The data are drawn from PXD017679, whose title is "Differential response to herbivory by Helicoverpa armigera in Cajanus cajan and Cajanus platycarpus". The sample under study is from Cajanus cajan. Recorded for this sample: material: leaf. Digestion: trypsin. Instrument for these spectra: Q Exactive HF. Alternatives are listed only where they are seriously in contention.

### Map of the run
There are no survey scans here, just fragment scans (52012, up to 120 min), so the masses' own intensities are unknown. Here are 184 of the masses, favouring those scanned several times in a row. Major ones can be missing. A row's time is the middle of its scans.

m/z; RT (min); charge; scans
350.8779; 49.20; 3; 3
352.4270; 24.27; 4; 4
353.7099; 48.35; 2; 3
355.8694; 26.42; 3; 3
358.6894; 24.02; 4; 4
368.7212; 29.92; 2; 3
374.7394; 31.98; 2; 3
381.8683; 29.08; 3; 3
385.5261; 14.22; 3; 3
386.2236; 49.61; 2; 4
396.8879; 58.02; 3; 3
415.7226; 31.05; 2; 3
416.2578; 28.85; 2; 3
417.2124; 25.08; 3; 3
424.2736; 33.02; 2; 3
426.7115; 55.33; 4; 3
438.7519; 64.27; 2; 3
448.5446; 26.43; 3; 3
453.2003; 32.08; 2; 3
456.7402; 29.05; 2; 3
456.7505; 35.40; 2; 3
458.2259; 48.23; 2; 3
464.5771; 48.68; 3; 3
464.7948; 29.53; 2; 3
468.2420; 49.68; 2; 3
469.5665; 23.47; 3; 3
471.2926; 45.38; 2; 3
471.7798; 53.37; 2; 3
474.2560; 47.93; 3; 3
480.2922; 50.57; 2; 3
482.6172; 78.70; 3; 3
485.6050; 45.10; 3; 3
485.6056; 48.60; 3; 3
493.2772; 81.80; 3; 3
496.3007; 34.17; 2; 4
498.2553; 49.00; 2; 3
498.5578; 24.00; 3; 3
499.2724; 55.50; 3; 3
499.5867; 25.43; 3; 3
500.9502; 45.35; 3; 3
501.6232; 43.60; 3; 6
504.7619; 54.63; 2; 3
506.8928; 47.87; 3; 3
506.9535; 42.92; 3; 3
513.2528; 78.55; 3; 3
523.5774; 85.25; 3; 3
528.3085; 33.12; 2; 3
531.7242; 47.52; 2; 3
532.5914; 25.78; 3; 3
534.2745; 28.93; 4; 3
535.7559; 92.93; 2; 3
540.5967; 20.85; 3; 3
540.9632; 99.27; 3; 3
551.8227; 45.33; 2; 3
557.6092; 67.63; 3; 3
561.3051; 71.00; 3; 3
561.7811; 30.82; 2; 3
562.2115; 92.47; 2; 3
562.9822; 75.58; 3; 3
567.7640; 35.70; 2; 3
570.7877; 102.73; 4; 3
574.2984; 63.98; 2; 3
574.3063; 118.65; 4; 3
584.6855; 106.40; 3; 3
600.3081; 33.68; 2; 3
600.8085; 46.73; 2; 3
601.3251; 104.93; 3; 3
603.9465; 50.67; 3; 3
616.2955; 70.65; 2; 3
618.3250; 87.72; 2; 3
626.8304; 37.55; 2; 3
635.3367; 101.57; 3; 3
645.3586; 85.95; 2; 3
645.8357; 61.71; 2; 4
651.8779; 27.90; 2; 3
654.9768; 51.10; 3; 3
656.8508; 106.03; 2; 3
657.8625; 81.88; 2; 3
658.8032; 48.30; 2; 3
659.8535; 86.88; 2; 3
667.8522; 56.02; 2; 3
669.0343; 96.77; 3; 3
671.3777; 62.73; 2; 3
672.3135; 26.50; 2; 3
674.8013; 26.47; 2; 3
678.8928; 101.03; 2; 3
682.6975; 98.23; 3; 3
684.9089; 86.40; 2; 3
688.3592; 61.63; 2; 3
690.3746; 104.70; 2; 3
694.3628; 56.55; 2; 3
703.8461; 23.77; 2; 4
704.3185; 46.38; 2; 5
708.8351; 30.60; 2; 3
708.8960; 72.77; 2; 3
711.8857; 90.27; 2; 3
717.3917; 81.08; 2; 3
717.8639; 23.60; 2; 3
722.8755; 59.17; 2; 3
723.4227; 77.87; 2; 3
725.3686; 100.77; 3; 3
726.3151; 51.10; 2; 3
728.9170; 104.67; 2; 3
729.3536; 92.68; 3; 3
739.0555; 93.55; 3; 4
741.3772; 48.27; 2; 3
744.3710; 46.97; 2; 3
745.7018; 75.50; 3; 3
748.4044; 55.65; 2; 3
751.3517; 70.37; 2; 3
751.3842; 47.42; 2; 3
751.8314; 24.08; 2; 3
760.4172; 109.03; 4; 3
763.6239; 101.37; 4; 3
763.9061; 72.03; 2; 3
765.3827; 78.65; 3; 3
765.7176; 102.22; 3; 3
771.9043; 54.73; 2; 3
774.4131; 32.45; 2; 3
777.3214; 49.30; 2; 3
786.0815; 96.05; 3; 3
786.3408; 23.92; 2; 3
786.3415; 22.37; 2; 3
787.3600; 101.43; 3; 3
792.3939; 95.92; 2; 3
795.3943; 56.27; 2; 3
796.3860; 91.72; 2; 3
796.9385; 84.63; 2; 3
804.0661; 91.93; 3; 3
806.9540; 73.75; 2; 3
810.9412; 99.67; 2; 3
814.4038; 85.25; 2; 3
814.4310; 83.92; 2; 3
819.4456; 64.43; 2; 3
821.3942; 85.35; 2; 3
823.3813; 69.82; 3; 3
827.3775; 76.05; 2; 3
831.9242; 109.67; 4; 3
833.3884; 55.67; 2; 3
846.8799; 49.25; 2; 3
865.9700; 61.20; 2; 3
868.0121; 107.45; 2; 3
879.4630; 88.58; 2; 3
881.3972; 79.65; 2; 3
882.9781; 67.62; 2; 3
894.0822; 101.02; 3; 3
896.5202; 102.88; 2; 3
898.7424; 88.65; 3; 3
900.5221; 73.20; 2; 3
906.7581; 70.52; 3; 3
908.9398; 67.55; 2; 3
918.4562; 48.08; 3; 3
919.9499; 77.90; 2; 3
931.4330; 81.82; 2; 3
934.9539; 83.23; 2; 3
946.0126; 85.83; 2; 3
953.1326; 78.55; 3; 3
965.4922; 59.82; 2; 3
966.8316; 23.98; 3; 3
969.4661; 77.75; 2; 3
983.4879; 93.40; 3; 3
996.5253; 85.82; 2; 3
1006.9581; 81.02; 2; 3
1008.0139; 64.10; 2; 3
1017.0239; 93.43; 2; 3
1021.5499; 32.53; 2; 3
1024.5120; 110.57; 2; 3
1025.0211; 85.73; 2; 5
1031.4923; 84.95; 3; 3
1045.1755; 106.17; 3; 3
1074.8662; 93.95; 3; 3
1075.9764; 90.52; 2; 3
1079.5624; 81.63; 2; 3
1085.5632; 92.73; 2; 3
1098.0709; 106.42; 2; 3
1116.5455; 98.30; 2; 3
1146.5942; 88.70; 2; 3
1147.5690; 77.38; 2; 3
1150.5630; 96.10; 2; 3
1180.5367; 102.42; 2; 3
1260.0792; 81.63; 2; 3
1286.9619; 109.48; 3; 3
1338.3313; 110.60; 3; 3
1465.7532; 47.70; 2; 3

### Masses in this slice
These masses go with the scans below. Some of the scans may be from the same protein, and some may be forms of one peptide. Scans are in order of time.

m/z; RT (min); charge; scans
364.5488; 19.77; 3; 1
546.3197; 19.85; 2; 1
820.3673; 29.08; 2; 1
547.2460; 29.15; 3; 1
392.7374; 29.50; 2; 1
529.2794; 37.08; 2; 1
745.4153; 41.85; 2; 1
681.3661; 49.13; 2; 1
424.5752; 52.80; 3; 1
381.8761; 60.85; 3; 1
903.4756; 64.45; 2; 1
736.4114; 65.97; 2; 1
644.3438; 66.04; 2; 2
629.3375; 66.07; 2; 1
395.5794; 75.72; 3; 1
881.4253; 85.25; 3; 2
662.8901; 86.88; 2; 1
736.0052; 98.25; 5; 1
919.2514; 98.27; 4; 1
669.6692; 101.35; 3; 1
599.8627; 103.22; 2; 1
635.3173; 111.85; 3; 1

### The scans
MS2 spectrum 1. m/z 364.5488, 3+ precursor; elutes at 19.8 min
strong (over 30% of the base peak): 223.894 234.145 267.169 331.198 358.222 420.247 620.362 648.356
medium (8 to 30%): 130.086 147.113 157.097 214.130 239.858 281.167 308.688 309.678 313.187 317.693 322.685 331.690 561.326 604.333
Fragment ions: 130.086 = y1-NH3; 147.113 = y1; 157.097 = y3-H2O²⁺; 214.130 = internal GR; 234.145 = y2; 281.167 = b5²⁺; 313.187 = y3-H2O; 322.685 = b6-H2O²⁺; 331.198 = y3; 331.690 = b6²⁺; 561.326 = b5
Top candidate: IGRPHTVPSK, confident, 99%

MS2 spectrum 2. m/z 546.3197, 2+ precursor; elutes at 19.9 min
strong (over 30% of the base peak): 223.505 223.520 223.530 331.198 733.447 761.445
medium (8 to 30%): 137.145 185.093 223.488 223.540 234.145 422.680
Fragment ions: 234.145 = y2; 331.198 = y3; 733.447 = a7; 761.445 = b7
Top candidate: IGRPHTVPSK, tentative, 60%

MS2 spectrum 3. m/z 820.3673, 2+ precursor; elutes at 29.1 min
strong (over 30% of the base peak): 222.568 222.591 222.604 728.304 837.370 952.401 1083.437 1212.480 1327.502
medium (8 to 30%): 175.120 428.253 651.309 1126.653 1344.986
Fragment ions: 175.120 = y1; 428.253 = b4; 651.309 = y7; 728.304 = y14²⁺; 837.370 = y9; 952.401 = y10; 1083.437 = y11; 1212.480 = y12; 1327.502 = y13
Top candidate: AIKDEMDGETSGSSGR, confident, 99%

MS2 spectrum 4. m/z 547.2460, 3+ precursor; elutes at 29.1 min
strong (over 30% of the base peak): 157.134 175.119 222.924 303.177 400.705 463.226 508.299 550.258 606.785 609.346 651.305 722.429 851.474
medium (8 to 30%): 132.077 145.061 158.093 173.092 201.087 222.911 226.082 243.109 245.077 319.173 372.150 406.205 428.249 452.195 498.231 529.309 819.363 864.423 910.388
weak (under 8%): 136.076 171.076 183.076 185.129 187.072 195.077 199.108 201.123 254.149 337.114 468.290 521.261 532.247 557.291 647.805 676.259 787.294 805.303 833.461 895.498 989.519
Same neutral mass as scan 3, in a different charge state and at about the same time. Shared peaks include that scan's b4, y1 and y7.
Fragment ions: 157.134 = a2; 158.093 = y1-NH3; 175.119 = y1; 185.129 = b2; 319.173 = y3; 406.205 = y4; 428.249 = b4; 463.226 = y5; 532.247 = y6-H2O; 550.258 = y6; 557.291 = b5; 651.305 = y7; 819.363 = y9-H2O
Top candidate: AIKDEMDGETSGSSGR, confident, 99%
Likely co-fragmented peptide: NQEITPHVR (2+, m/z 547.29): 243.109 = b2; 372.150 = b3; 508.299 = y4; 609.346 = y5; 722.429 = y6; 851.474 = y7

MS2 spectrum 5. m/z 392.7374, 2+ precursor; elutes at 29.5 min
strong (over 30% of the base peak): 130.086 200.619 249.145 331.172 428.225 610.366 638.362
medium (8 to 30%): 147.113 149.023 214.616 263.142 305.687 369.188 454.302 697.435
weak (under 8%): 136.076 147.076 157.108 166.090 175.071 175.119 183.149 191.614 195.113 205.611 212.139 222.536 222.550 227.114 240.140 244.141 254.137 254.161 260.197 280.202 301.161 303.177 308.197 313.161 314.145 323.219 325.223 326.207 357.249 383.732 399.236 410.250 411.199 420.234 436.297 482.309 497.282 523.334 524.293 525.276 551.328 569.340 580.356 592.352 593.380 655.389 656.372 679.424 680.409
Fragment ions: none
Top candidate: unassigned

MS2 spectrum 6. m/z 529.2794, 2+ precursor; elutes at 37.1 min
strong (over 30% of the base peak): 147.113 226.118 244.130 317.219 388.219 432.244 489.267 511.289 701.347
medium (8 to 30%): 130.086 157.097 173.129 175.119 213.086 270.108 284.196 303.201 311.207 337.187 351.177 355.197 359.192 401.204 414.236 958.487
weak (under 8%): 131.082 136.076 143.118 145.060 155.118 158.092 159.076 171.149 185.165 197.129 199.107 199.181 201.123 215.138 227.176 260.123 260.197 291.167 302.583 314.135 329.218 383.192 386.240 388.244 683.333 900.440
Fragment ions: 130.086 = y1-NH3; 145.060 = internal GS; 147.113 = y1; 157.097 = b2; 173.129 = internal SI-CO; 199.107 = internal TP; 201.123 = internal SI; 213.086 = internal PD; 226.118 = b3-H2O; 244.130 = b3; 291.167 = y3; 314.135 = internal PDT; 351.177 = y7²⁺; 355.197 = internal GSIP; 388.219 = y4; 489.267 = y5; 683.333 = y7-H2O; 701.347 = y7; 958.487 = y10
Top candidate: VGSIPDTPSGK, confident, 99%

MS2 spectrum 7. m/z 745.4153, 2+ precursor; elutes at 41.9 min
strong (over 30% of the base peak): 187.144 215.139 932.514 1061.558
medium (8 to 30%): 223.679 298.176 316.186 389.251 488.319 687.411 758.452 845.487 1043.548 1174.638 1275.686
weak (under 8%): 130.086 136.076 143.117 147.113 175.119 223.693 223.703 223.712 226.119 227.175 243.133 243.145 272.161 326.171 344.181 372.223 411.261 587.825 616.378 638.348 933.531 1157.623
Fragment ions: 130.086 = y1-NH3; 147.113 = y1; 187.144 = a2; 215.139 = b2; 243.133 = internal LE; 243.145 = internal NK; 298.176 = b3-H2O; 316.186 = b3; 326.171 = internal TLE-H2O; 344.181 = internal TLE; 372.223 = y3-NH3; 389.251 = y3; 411.261 = b4-H2O; 488.319 = y4; 587.825 = y11²⁺; 616.378 = y5; 638.348 = y12²⁺; 687.411 = y6; 758.452 = y7; 845.487 = y8; 932.514 = y9; 1043.548 = y10-H2O; 1061.558 = y10; 1157.623 = y11-NH3; 1174.638 = y11; 1275.686 = y12
Top candidate: TITLESSAAQVNKK, confident, 99%

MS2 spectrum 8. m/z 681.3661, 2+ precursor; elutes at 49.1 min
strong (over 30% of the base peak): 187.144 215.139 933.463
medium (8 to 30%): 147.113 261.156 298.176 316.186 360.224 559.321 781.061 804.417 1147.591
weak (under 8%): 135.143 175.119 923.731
Relative to scan 7, the neutral mass is about 128.10 Da lighter. The peaks in common include that scan's b2, b3 and y1. Moved by the same mass: that scan's y3 to 261.156 (y2 here), y4 to 360.224 (y3 here), y6 to 559.321 (y5 here), y9 to 804.417 (y8 here), y10 to 933.463 (y9 here).
Fragment ions: 147.113 = y1; 187.144 = a2; 215.139 = b2; 261.156 = y2; 298.176 = b3-H2O; 316.186 = b3; 360.224 = y3; 559.321 = y5; 804.417 = y8; 933.463 = y9; 1147.591 = y11
Top candidate: TITLESSAAQVNK, confident, 99%

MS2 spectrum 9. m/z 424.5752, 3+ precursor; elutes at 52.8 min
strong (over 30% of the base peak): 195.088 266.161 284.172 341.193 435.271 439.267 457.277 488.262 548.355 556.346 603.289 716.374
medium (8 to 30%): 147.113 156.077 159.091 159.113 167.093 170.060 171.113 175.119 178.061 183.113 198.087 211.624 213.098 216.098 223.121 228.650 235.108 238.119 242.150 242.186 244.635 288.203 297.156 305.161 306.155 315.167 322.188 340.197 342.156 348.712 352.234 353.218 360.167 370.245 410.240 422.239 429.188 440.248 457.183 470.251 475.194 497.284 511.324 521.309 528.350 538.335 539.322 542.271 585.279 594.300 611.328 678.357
Fragment ions: 147.113 = y1; 167.093 = internal GH-CO; 195.088 = internal GH; 198.087 = internal QS-H2O; 216.098 = internal QS; 242.150 = internal LQ; 242.186 = b2; 244.635 = y4²⁺; 266.161 = y2-H2O; 284.172 = y2; 297.156 = internal QSV-H2O; 315.167 = internal QSV; 341.193 = y3; 342.156 = internal FGH; 352.234 = b3-H2O; 353.218 = b3-NH3; 370.245 = b3; 439.267 = b4-H2O; 440.248 = b4-NH3; 457.183 = internal DFGH; 457.277 = b4; 470.251 = y4-H2O; 488.262 = y4; 528.350 = a5; 538.335 = b5-H2O; 539.322 = b5-NH3; 556.346 = b5; 585.279 = y5-H2O; 603.289 = y5; 716.374 = y6
Top candidate: KLQSVLDFGHK, confident, 99%

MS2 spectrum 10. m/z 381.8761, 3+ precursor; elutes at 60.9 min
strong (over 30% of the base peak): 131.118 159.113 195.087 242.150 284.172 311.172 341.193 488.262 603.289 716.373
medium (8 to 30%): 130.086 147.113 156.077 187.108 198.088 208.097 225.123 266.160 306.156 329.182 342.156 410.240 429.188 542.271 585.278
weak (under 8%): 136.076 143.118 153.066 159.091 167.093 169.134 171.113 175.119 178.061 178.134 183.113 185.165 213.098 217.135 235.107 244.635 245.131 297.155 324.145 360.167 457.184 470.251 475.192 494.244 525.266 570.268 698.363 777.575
Relative to scan 9, this peptide measures about 128.10 Da lighter. Shared peaks include scan 9's y1, y2, y3, y4, y4²⁺, y5 and y6. Moved by the same mass: that scan's b3 to 242.150 (b2 here), b4 to 329.182 (b3 here).
Fragment ions: 130.086 = y1-NH3; 147.113 = y1; 159.113 = internal SV-CO; 167.093 = internal GH-CO; 187.108 = internal SV; 195.087 = internal GH; 225.123 = b2-NH3; 242.150 = b2; 244.635 = y4²⁺; 266.160 = y2-H2O; 284.172 = y2; 311.172 = b3-H2O; 329.182 = b3; 341.193 = y3; 342.156 = internal FGH; 410.240 = b4-H2O; 457.184 = internal DFGH; 470.251 = y4-H2O; 488.262 = y4; 585.278 = y5-H2O; 603.289 = y5; 698.363 = y6-H2O; 716.373 = y6
Top candidate: LQSVLDFGHK, confident, 99%

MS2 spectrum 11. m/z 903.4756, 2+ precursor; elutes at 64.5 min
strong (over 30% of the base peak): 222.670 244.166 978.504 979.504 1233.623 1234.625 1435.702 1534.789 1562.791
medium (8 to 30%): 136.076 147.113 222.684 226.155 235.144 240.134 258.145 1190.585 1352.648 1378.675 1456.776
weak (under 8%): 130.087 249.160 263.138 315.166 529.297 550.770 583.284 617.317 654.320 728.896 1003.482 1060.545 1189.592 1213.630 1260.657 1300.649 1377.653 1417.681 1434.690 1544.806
Fragment ions: 130.087 = y1-NH3; 136.076 = Imm-Y; 147.113 = y1; 226.155 = y2-H2O; 235.144 = a2; 244.166 = y2; 263.138 = b2; 728.896 = y13²⁺; 1060.545 = b10; 1189.592 = b11; 1260.657 = y11; 1352.648 = b12; 1456.776 = y13; 1534.789 = a14; 1562.791 = b14
Top candidate: VYSPVGSVRDEYPIPK, confident, 99%

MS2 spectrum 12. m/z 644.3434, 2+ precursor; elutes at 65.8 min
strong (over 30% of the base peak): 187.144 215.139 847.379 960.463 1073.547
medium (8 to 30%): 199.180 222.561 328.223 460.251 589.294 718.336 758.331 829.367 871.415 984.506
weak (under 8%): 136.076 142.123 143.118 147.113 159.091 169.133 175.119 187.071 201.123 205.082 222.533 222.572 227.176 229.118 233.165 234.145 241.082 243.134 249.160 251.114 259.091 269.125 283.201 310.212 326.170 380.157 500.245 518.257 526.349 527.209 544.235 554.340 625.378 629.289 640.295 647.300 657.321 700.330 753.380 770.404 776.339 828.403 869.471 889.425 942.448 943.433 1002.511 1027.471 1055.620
Fragment ions: 187.071 = y2-H2O; 187.144 = a2; 199.180 = internal LI-CO; 205.082 = y2; 215.139 = b2; 227.176 = internal LI; 241.082 = internal EE-H2O; 243.134 = internal LE; 259.091 = internal EE; 310.212 = b3-H2O; 328.223 = b3; 460.251 = y4; 500.245 = internal ERVD; 544.235 = internal EEER; 589.294 = y5; 700.330 = y6-H2O; 718.336 = y6; 829.367 = y7-H2O; 847.379 = y7; 942.448 = y8-H2O; 943.433 = y8-NH3; 960.463 = y8; 1073.547 = y9
Top candidate: TLILEEERVDA, confident, 99%

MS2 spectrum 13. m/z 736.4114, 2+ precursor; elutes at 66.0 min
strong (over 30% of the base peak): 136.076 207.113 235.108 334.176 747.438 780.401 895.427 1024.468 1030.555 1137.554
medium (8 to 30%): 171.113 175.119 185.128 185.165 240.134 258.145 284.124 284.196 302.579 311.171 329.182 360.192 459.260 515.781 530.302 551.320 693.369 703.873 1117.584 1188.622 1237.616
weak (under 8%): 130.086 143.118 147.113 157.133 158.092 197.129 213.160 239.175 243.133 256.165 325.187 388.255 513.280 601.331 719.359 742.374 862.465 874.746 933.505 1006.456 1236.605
Fragment ions: 130.086 = y1-NH3; 136.076 = Imm-Y; 143.118 = a2; 147.113 = y1; 171.113 = b2; 256.165 = internal AIA; 284.124 = internal PAD; 284.196 = b3; 360.192 = internal PVY; 388.255 = y4; 459.260 = internal PVYV; 515.781 = y10²⁺; 551.320 = y5; 601.331 = internal PVYVAA; 747.438 = y7; 862.465 = y8; 933.505 = y9; 1030.555 = y10; 1117.584 = y11; 1188.622 = y12
Top candidate: VAIASPADPVYVAAK, confident, 99%
Likely co-fragmented peptide: AYVLEDSYNQLR (2+, m/z 735.86): 175.119 = y1; 235.108 = b2; 334.176 = b3; 530.302 = y4; 693.369 = y5; 780.401 = y6; 895.427 = y7; 1024.468 = y8; 1137.554 = y9

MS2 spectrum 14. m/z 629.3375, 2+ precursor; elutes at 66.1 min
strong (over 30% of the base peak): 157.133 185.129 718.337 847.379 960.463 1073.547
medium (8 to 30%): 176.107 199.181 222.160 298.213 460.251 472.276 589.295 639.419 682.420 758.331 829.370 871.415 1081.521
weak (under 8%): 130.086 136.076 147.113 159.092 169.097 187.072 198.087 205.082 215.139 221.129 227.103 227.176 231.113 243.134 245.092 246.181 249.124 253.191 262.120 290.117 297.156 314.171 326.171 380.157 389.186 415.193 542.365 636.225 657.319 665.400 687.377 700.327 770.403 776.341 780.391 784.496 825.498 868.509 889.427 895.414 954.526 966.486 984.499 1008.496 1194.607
Fragment ions: 157.133 = a2; 185.129 = b2; 187.072 = y2-H2O; 199.181 = internal LI-CO; 205.082 = y2; 215.139 = internal LE-CO; 227.176 = internal LI; 243.134 = internal LE; 298.213 = b3; 415.193 = y7-H2O²⁺; 460.251 = y4; 589.295 = y5; 700.327 = y6-H2O; 718.337 = y6; 829.370 = y7-H2O; 847.379 = y7; 954.526 = b8; 960.463 = y8; 1073.547 = y9
Top candidate: ALILEEERVDA, confident, 99%

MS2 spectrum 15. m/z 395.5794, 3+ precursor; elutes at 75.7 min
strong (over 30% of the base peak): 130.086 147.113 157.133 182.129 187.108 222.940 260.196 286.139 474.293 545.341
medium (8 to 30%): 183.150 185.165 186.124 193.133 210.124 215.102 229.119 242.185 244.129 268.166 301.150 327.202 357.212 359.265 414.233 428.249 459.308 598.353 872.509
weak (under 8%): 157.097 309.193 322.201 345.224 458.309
Fragment ions: 130.086 = y1-NH3; 147.113 = y1; 157.133 = a2; 242.185 = y2-H2O; 260.196 = y2; 286.139 = internal DLG; 357.212 = internal LKD; 359.265 = y3; 414.233 = internal KDLG; 428.249 = b4; 474.293 = y4; 598.353 = b6; 872.509 = y8
Top candidate: ALKDLGLDVLK, confident, 99%

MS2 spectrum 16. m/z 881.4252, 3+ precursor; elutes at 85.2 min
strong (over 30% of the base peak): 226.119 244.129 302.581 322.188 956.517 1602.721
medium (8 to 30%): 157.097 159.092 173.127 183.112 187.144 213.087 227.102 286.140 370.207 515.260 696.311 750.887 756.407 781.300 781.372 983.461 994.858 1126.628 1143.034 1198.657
Fragment ions: 157.097 = b2; 213.087 = internal PD; 226.119 = b3-H2O; 244.129 = b3; 286.140 = internal TPS; 322.188 = y2; 370.207 = internal PSGK; 696.311 = y6; 983.461 = y9; 1143.034 = y21²⁺; 1602.721 = y14
Top candidate: VGSIPDTPSGKPMYLDTSVMGADFR with an M+1 precursor, fairly confident, 90%

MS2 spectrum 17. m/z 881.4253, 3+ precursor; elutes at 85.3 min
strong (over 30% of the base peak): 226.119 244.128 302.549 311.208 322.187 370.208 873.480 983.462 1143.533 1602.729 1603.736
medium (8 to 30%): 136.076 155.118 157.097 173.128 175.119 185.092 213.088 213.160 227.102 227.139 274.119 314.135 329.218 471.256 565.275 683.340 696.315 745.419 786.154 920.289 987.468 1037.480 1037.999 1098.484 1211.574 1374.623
Fragment ions: 136.076 = Imm-Y; 157.097 = b2; 175.119 = y1; 185.092 = internal PS; 213.088 = internal PD; 226.119 = b3-H2O; 244.128 = b3; 314.135 = internal PDT; 322.187 = y2; 370.208 = internal PSGK; 565.275 = y5; 696.315 = y6; 983.462 = y9; 1098.484 = y10; 1211.574 = y11; 1374.623 = y12; 1602.729 = y14; 1603.736 = y14 13C
Top candidate: VGSIPDTPSGKPMYLDTSVMGADFR with an M+1 precursor, fairly confident, 90%

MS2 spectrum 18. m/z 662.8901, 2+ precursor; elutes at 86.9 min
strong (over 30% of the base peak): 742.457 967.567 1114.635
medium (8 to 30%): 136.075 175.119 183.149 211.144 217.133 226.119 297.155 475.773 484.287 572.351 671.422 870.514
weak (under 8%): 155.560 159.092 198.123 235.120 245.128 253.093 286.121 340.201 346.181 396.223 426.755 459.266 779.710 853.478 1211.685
Fragment ions: 175.119 = y1; 183.149 = a2; 198.123 = internal PQ-CO; 211.144 = b2; 217.133 = internal PF-CO; 226.119 = internal PQ; 245.128 = internal PF; 297.155 = internal PQA; 340.201 = b3-H2O; 346.181 = y3; 396.223 = internal PQAV; 459.266 = y4; 475.773 = y9-NH3²⁺; 484.287 = y9²⁺; 572.351 = y5; 671.422 = y6; 742.457 = y7; 870.514 = y8; 967.567 = y9; 1114.635 = y10; 1211.685 = y11
Top candidate: LPFPQAVLINGR, confident, 99%

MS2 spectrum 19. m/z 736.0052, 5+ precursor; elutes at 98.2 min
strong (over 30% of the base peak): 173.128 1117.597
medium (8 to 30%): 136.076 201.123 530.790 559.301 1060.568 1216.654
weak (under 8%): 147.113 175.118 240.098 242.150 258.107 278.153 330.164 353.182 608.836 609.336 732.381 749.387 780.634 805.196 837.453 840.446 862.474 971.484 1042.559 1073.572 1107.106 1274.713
Fragment ions: 136.076 = Imm-Y; 147.113 = y1; 173.128 = a2; 201.123 = b2; 240.098 = internal EQ-H2O; 242.150 = internal QI; 258.107 = internal EQ; 278.153 = y2; 330.164 = b3; 530.790 = y9²⁺; 559.301 = y10²⁺; 608.836 = y11²⁺; 609.336 = y11²⁺ 13C; 749.387 = y6; 862.474 = y7; 1042.559 = y9-H2O; 1060.568 = y9; 1117.597 = y10; 1216.654 = y11
Top candidate: SLEQIYLHSLPIKEHQIVDTLVGPTLKDEVMK with an M+2 precursor, fairly confident, 90%

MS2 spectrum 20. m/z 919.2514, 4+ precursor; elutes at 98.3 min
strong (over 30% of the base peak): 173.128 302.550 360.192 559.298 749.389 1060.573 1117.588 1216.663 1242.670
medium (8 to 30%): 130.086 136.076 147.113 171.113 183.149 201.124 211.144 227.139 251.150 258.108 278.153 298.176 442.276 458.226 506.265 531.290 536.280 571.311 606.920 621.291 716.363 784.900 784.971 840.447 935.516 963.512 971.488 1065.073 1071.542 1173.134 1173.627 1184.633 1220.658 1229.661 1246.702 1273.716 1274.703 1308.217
Fragment ions: 130.086 = y1-NH3; 136.076 = Imm-Y; 147.113 = y1; 173.128 = a2; 183.149 = internal LP-CO; 201.124 = b2; 211.144 = internal LP; 251.150 = internal LH; 258.108 = internal EQ; 278.153 = y2; 298.176 = internal SLP; 360.192 = y3-NH3; 458.226 = b4; 506.265 = y4; 536.280 = b9²⁺; 559.298 = y10²⁺; 571.311 = b5; 621.291 = y5; 716.363 = b6-H2O; 749.389 = y6; 963.512 = y8; 1060.573 = y9; 1071.542 = b9; 1117.588 = y10; 1173.134 = b20²⁺; 1173.627 = b20²⁺ 13C; 1184.633 = b10; 1216.663 = y11; 1220.658 = b21-H2O²⁺; 1229.661 = b21²⁺
Top candidate: SLEQIYLHSLPIKEHQIVDTLVGPTLKDEVMK, confident, 99%

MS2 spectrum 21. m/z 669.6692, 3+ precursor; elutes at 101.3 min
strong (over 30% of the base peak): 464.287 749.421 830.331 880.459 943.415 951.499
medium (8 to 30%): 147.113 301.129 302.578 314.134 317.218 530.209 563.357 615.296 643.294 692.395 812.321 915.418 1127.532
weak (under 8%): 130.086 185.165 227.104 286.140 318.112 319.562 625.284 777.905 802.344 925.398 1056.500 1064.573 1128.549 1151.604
Fragment ions: 130.086 = y1-NH3; 147.113 = y1; 227.104 = internal PE; 286.140 = internal GEV; 301.129 = b2; 314.134 = internal PES; 317.218 = y3; 318.112 = internal MGE; 464.287 = y4; 530.209 = internal PESSE; 563.357 = y5; 643.294 = internal PESSEL; 692.395 = y6; 749.421 = y7; 812.321 = b7-H2O; 830.331 = b7; 880.459 = y8; 915.418 = a8; 925.398 = b8-H2O; 943.415 = b8; 951.499 = y9; 1056.500 = b9; 1064.573 = y10; 1127.532 = b10
Top candidate: YHPESSELLAMGEVFGLK, confident, 99%

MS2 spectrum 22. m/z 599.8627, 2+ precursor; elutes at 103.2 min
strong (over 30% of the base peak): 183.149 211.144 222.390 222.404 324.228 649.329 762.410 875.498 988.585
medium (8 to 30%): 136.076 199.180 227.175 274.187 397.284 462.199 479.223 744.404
Fragment ions: 183.149 = a2; 199.180 = internal LL-CO; 211.144 = b2; 227.175 = internal LL; 324.228 = b3; 744.404 = y6-H2O; 762.410 = y6; 875.498 = y7; 988.585 = y8
Top candidate: PLLLTLMIER, doubtful, 30% / LPLESKVKER, doubtful, 15%
Another sequence also explains some of the peaks.

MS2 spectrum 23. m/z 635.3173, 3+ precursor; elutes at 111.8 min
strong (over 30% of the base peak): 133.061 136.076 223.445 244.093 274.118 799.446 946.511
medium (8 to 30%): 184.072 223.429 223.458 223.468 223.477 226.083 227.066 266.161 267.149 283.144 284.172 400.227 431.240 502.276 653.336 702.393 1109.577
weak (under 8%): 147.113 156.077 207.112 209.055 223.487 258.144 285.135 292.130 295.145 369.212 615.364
Fragment ions: 136.076 = Imm-Y; 147.113 = y1; 226.083 = b2-H2O; 227.066 = b2-NH3; 244.093 = b2; 258.144 = internal IGS; 266.161 = y2-H2O; 267.149 = internal FF-CO; 274.118 = internal GSF-H2O; 284.172 = y2; 285.135 = internal FH; 292.130 = internal GSF; 295.145 = internal FF; 369.212 = internal PSLA; 400.227 = y7²⁺; 431.240 = y3; 502.276 = y4; 615.364 = y5; 653.336 = internal PSLAFH; 702.393 = y6; 799.446 = y7; 946.511 = y8; 1109.577 = y9
Top candidate: DQIGSFFYFPSLAFHK, confident, 99%

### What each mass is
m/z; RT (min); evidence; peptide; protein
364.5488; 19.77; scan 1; IGRPHTVPSK; a variant or close relative of Small ribosomal subunit protein uS5 (A0A151SUX4)
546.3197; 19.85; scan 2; IGRPHTVPSK (uncertain); a variant or close relative of Small ribosomal subunit protein uS5 (A0A151SUX4), if the peptide is right
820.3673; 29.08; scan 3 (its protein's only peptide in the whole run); AIKDEMDGETSGSSGR; Uncharacterized protein ycf36 (A0A151SCA6) (rests on one peptide)
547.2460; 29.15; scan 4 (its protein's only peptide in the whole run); AIKDEMDGETSGSSGR; Uncharacterized protein ycf36 (A0A151SCA6) (rests on one peptide)
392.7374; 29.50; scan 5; unknown; -
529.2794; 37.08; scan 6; VGSIPDTPSGK; L-ascorbate oxidase isogeny (A0A151TLZ5)
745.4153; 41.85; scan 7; TITLESSAAQVNKK; L-ascorbate oxidase isogeny (A0A151TLZ5)
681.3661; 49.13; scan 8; TITLESSAAQVNK; L-ascorbate oxidase isogeny (A0A151TLZ5)
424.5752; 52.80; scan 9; KLQSVLDFGHK; L-ascorbate oxidase isogeny (A0A151TLZ5)
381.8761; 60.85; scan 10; LQSVLDFGHK; L-ascorbate oxidase isogeny (A0A151TLZ5)
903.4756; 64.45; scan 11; VYSPVGSVRDEYPIPK; L-ascorbate oxidase isogeny (A0A151TLZ5)
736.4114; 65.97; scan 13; VAIASPADPVYVAAK; CBS domain-containing protein CBSCBSPB3 (A0A151SU23)
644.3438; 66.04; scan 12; TLILEEERVDA; a variant or close relative of Small ribosomal subunit protein uS5 (A0A151SUX4)
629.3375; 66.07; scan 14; ALILEEERVDA; Small ribosomal subunit protein uS5 (A0A151SUX4)
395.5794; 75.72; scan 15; ALKDLGLDVLK; ACT domain-containing protein ACR (A0A151TQA8)
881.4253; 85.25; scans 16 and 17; VGSIPDTPSGKPMYLDTSVMGADFR with an M+1 precursor; L-ascorbate oxidase isogeny (A0A151TLZ5)
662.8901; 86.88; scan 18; LPFPQAVLINGR; L-ascorbate oxidase isogeny (A0A151TLZ5)
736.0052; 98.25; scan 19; SLEQIYLHSLPIKEHQIVDTLVGPTLKDEVMK with an M+2 precursor; Small ribosomal subunit protein uS5 (A0A151SUX4)
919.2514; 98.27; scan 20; SLEQIYLHSLPIKEHQIVDTLVGPTLKDEVMK; Small ribosomal subunit protein uS5 (A0A151SUX4)
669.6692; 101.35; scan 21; YHPESSELLAMGEVFGLK; ACT domain-containing protein ACR (A0A151TQA8)
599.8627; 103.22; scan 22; PLLLTLMIER (only a guess); -
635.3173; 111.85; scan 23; DQIGSFFYFPSLAFHK; L-ascorbate oxidase isogeny (A0A151TLZ5)

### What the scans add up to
- Scans 1, 12, 14, 19 and 20: 4 peptides of Small ribosomal subunit protein uS5 (KK1_014020, A0A151SUX4) or of its close relatives. Scan 2 may belong here too.
- Scans 6, 7, 8, 9, 10, 11, 16, 17, 18 and 23: 9 peptides of L-ascorbate oxidase isogeny (KK1_021699, A0A151TLZ5). These scans cover residues 116-131, 172-194, 346-359, 390-414 and 507-522 of its 538 residues.
- Scans 15 and 21: 2 peptides of ACT domain-containing protein ACR (KK1_008341, A0A151TQA8). These scans cover residues 108-118 and 163-180 of its 282 residues.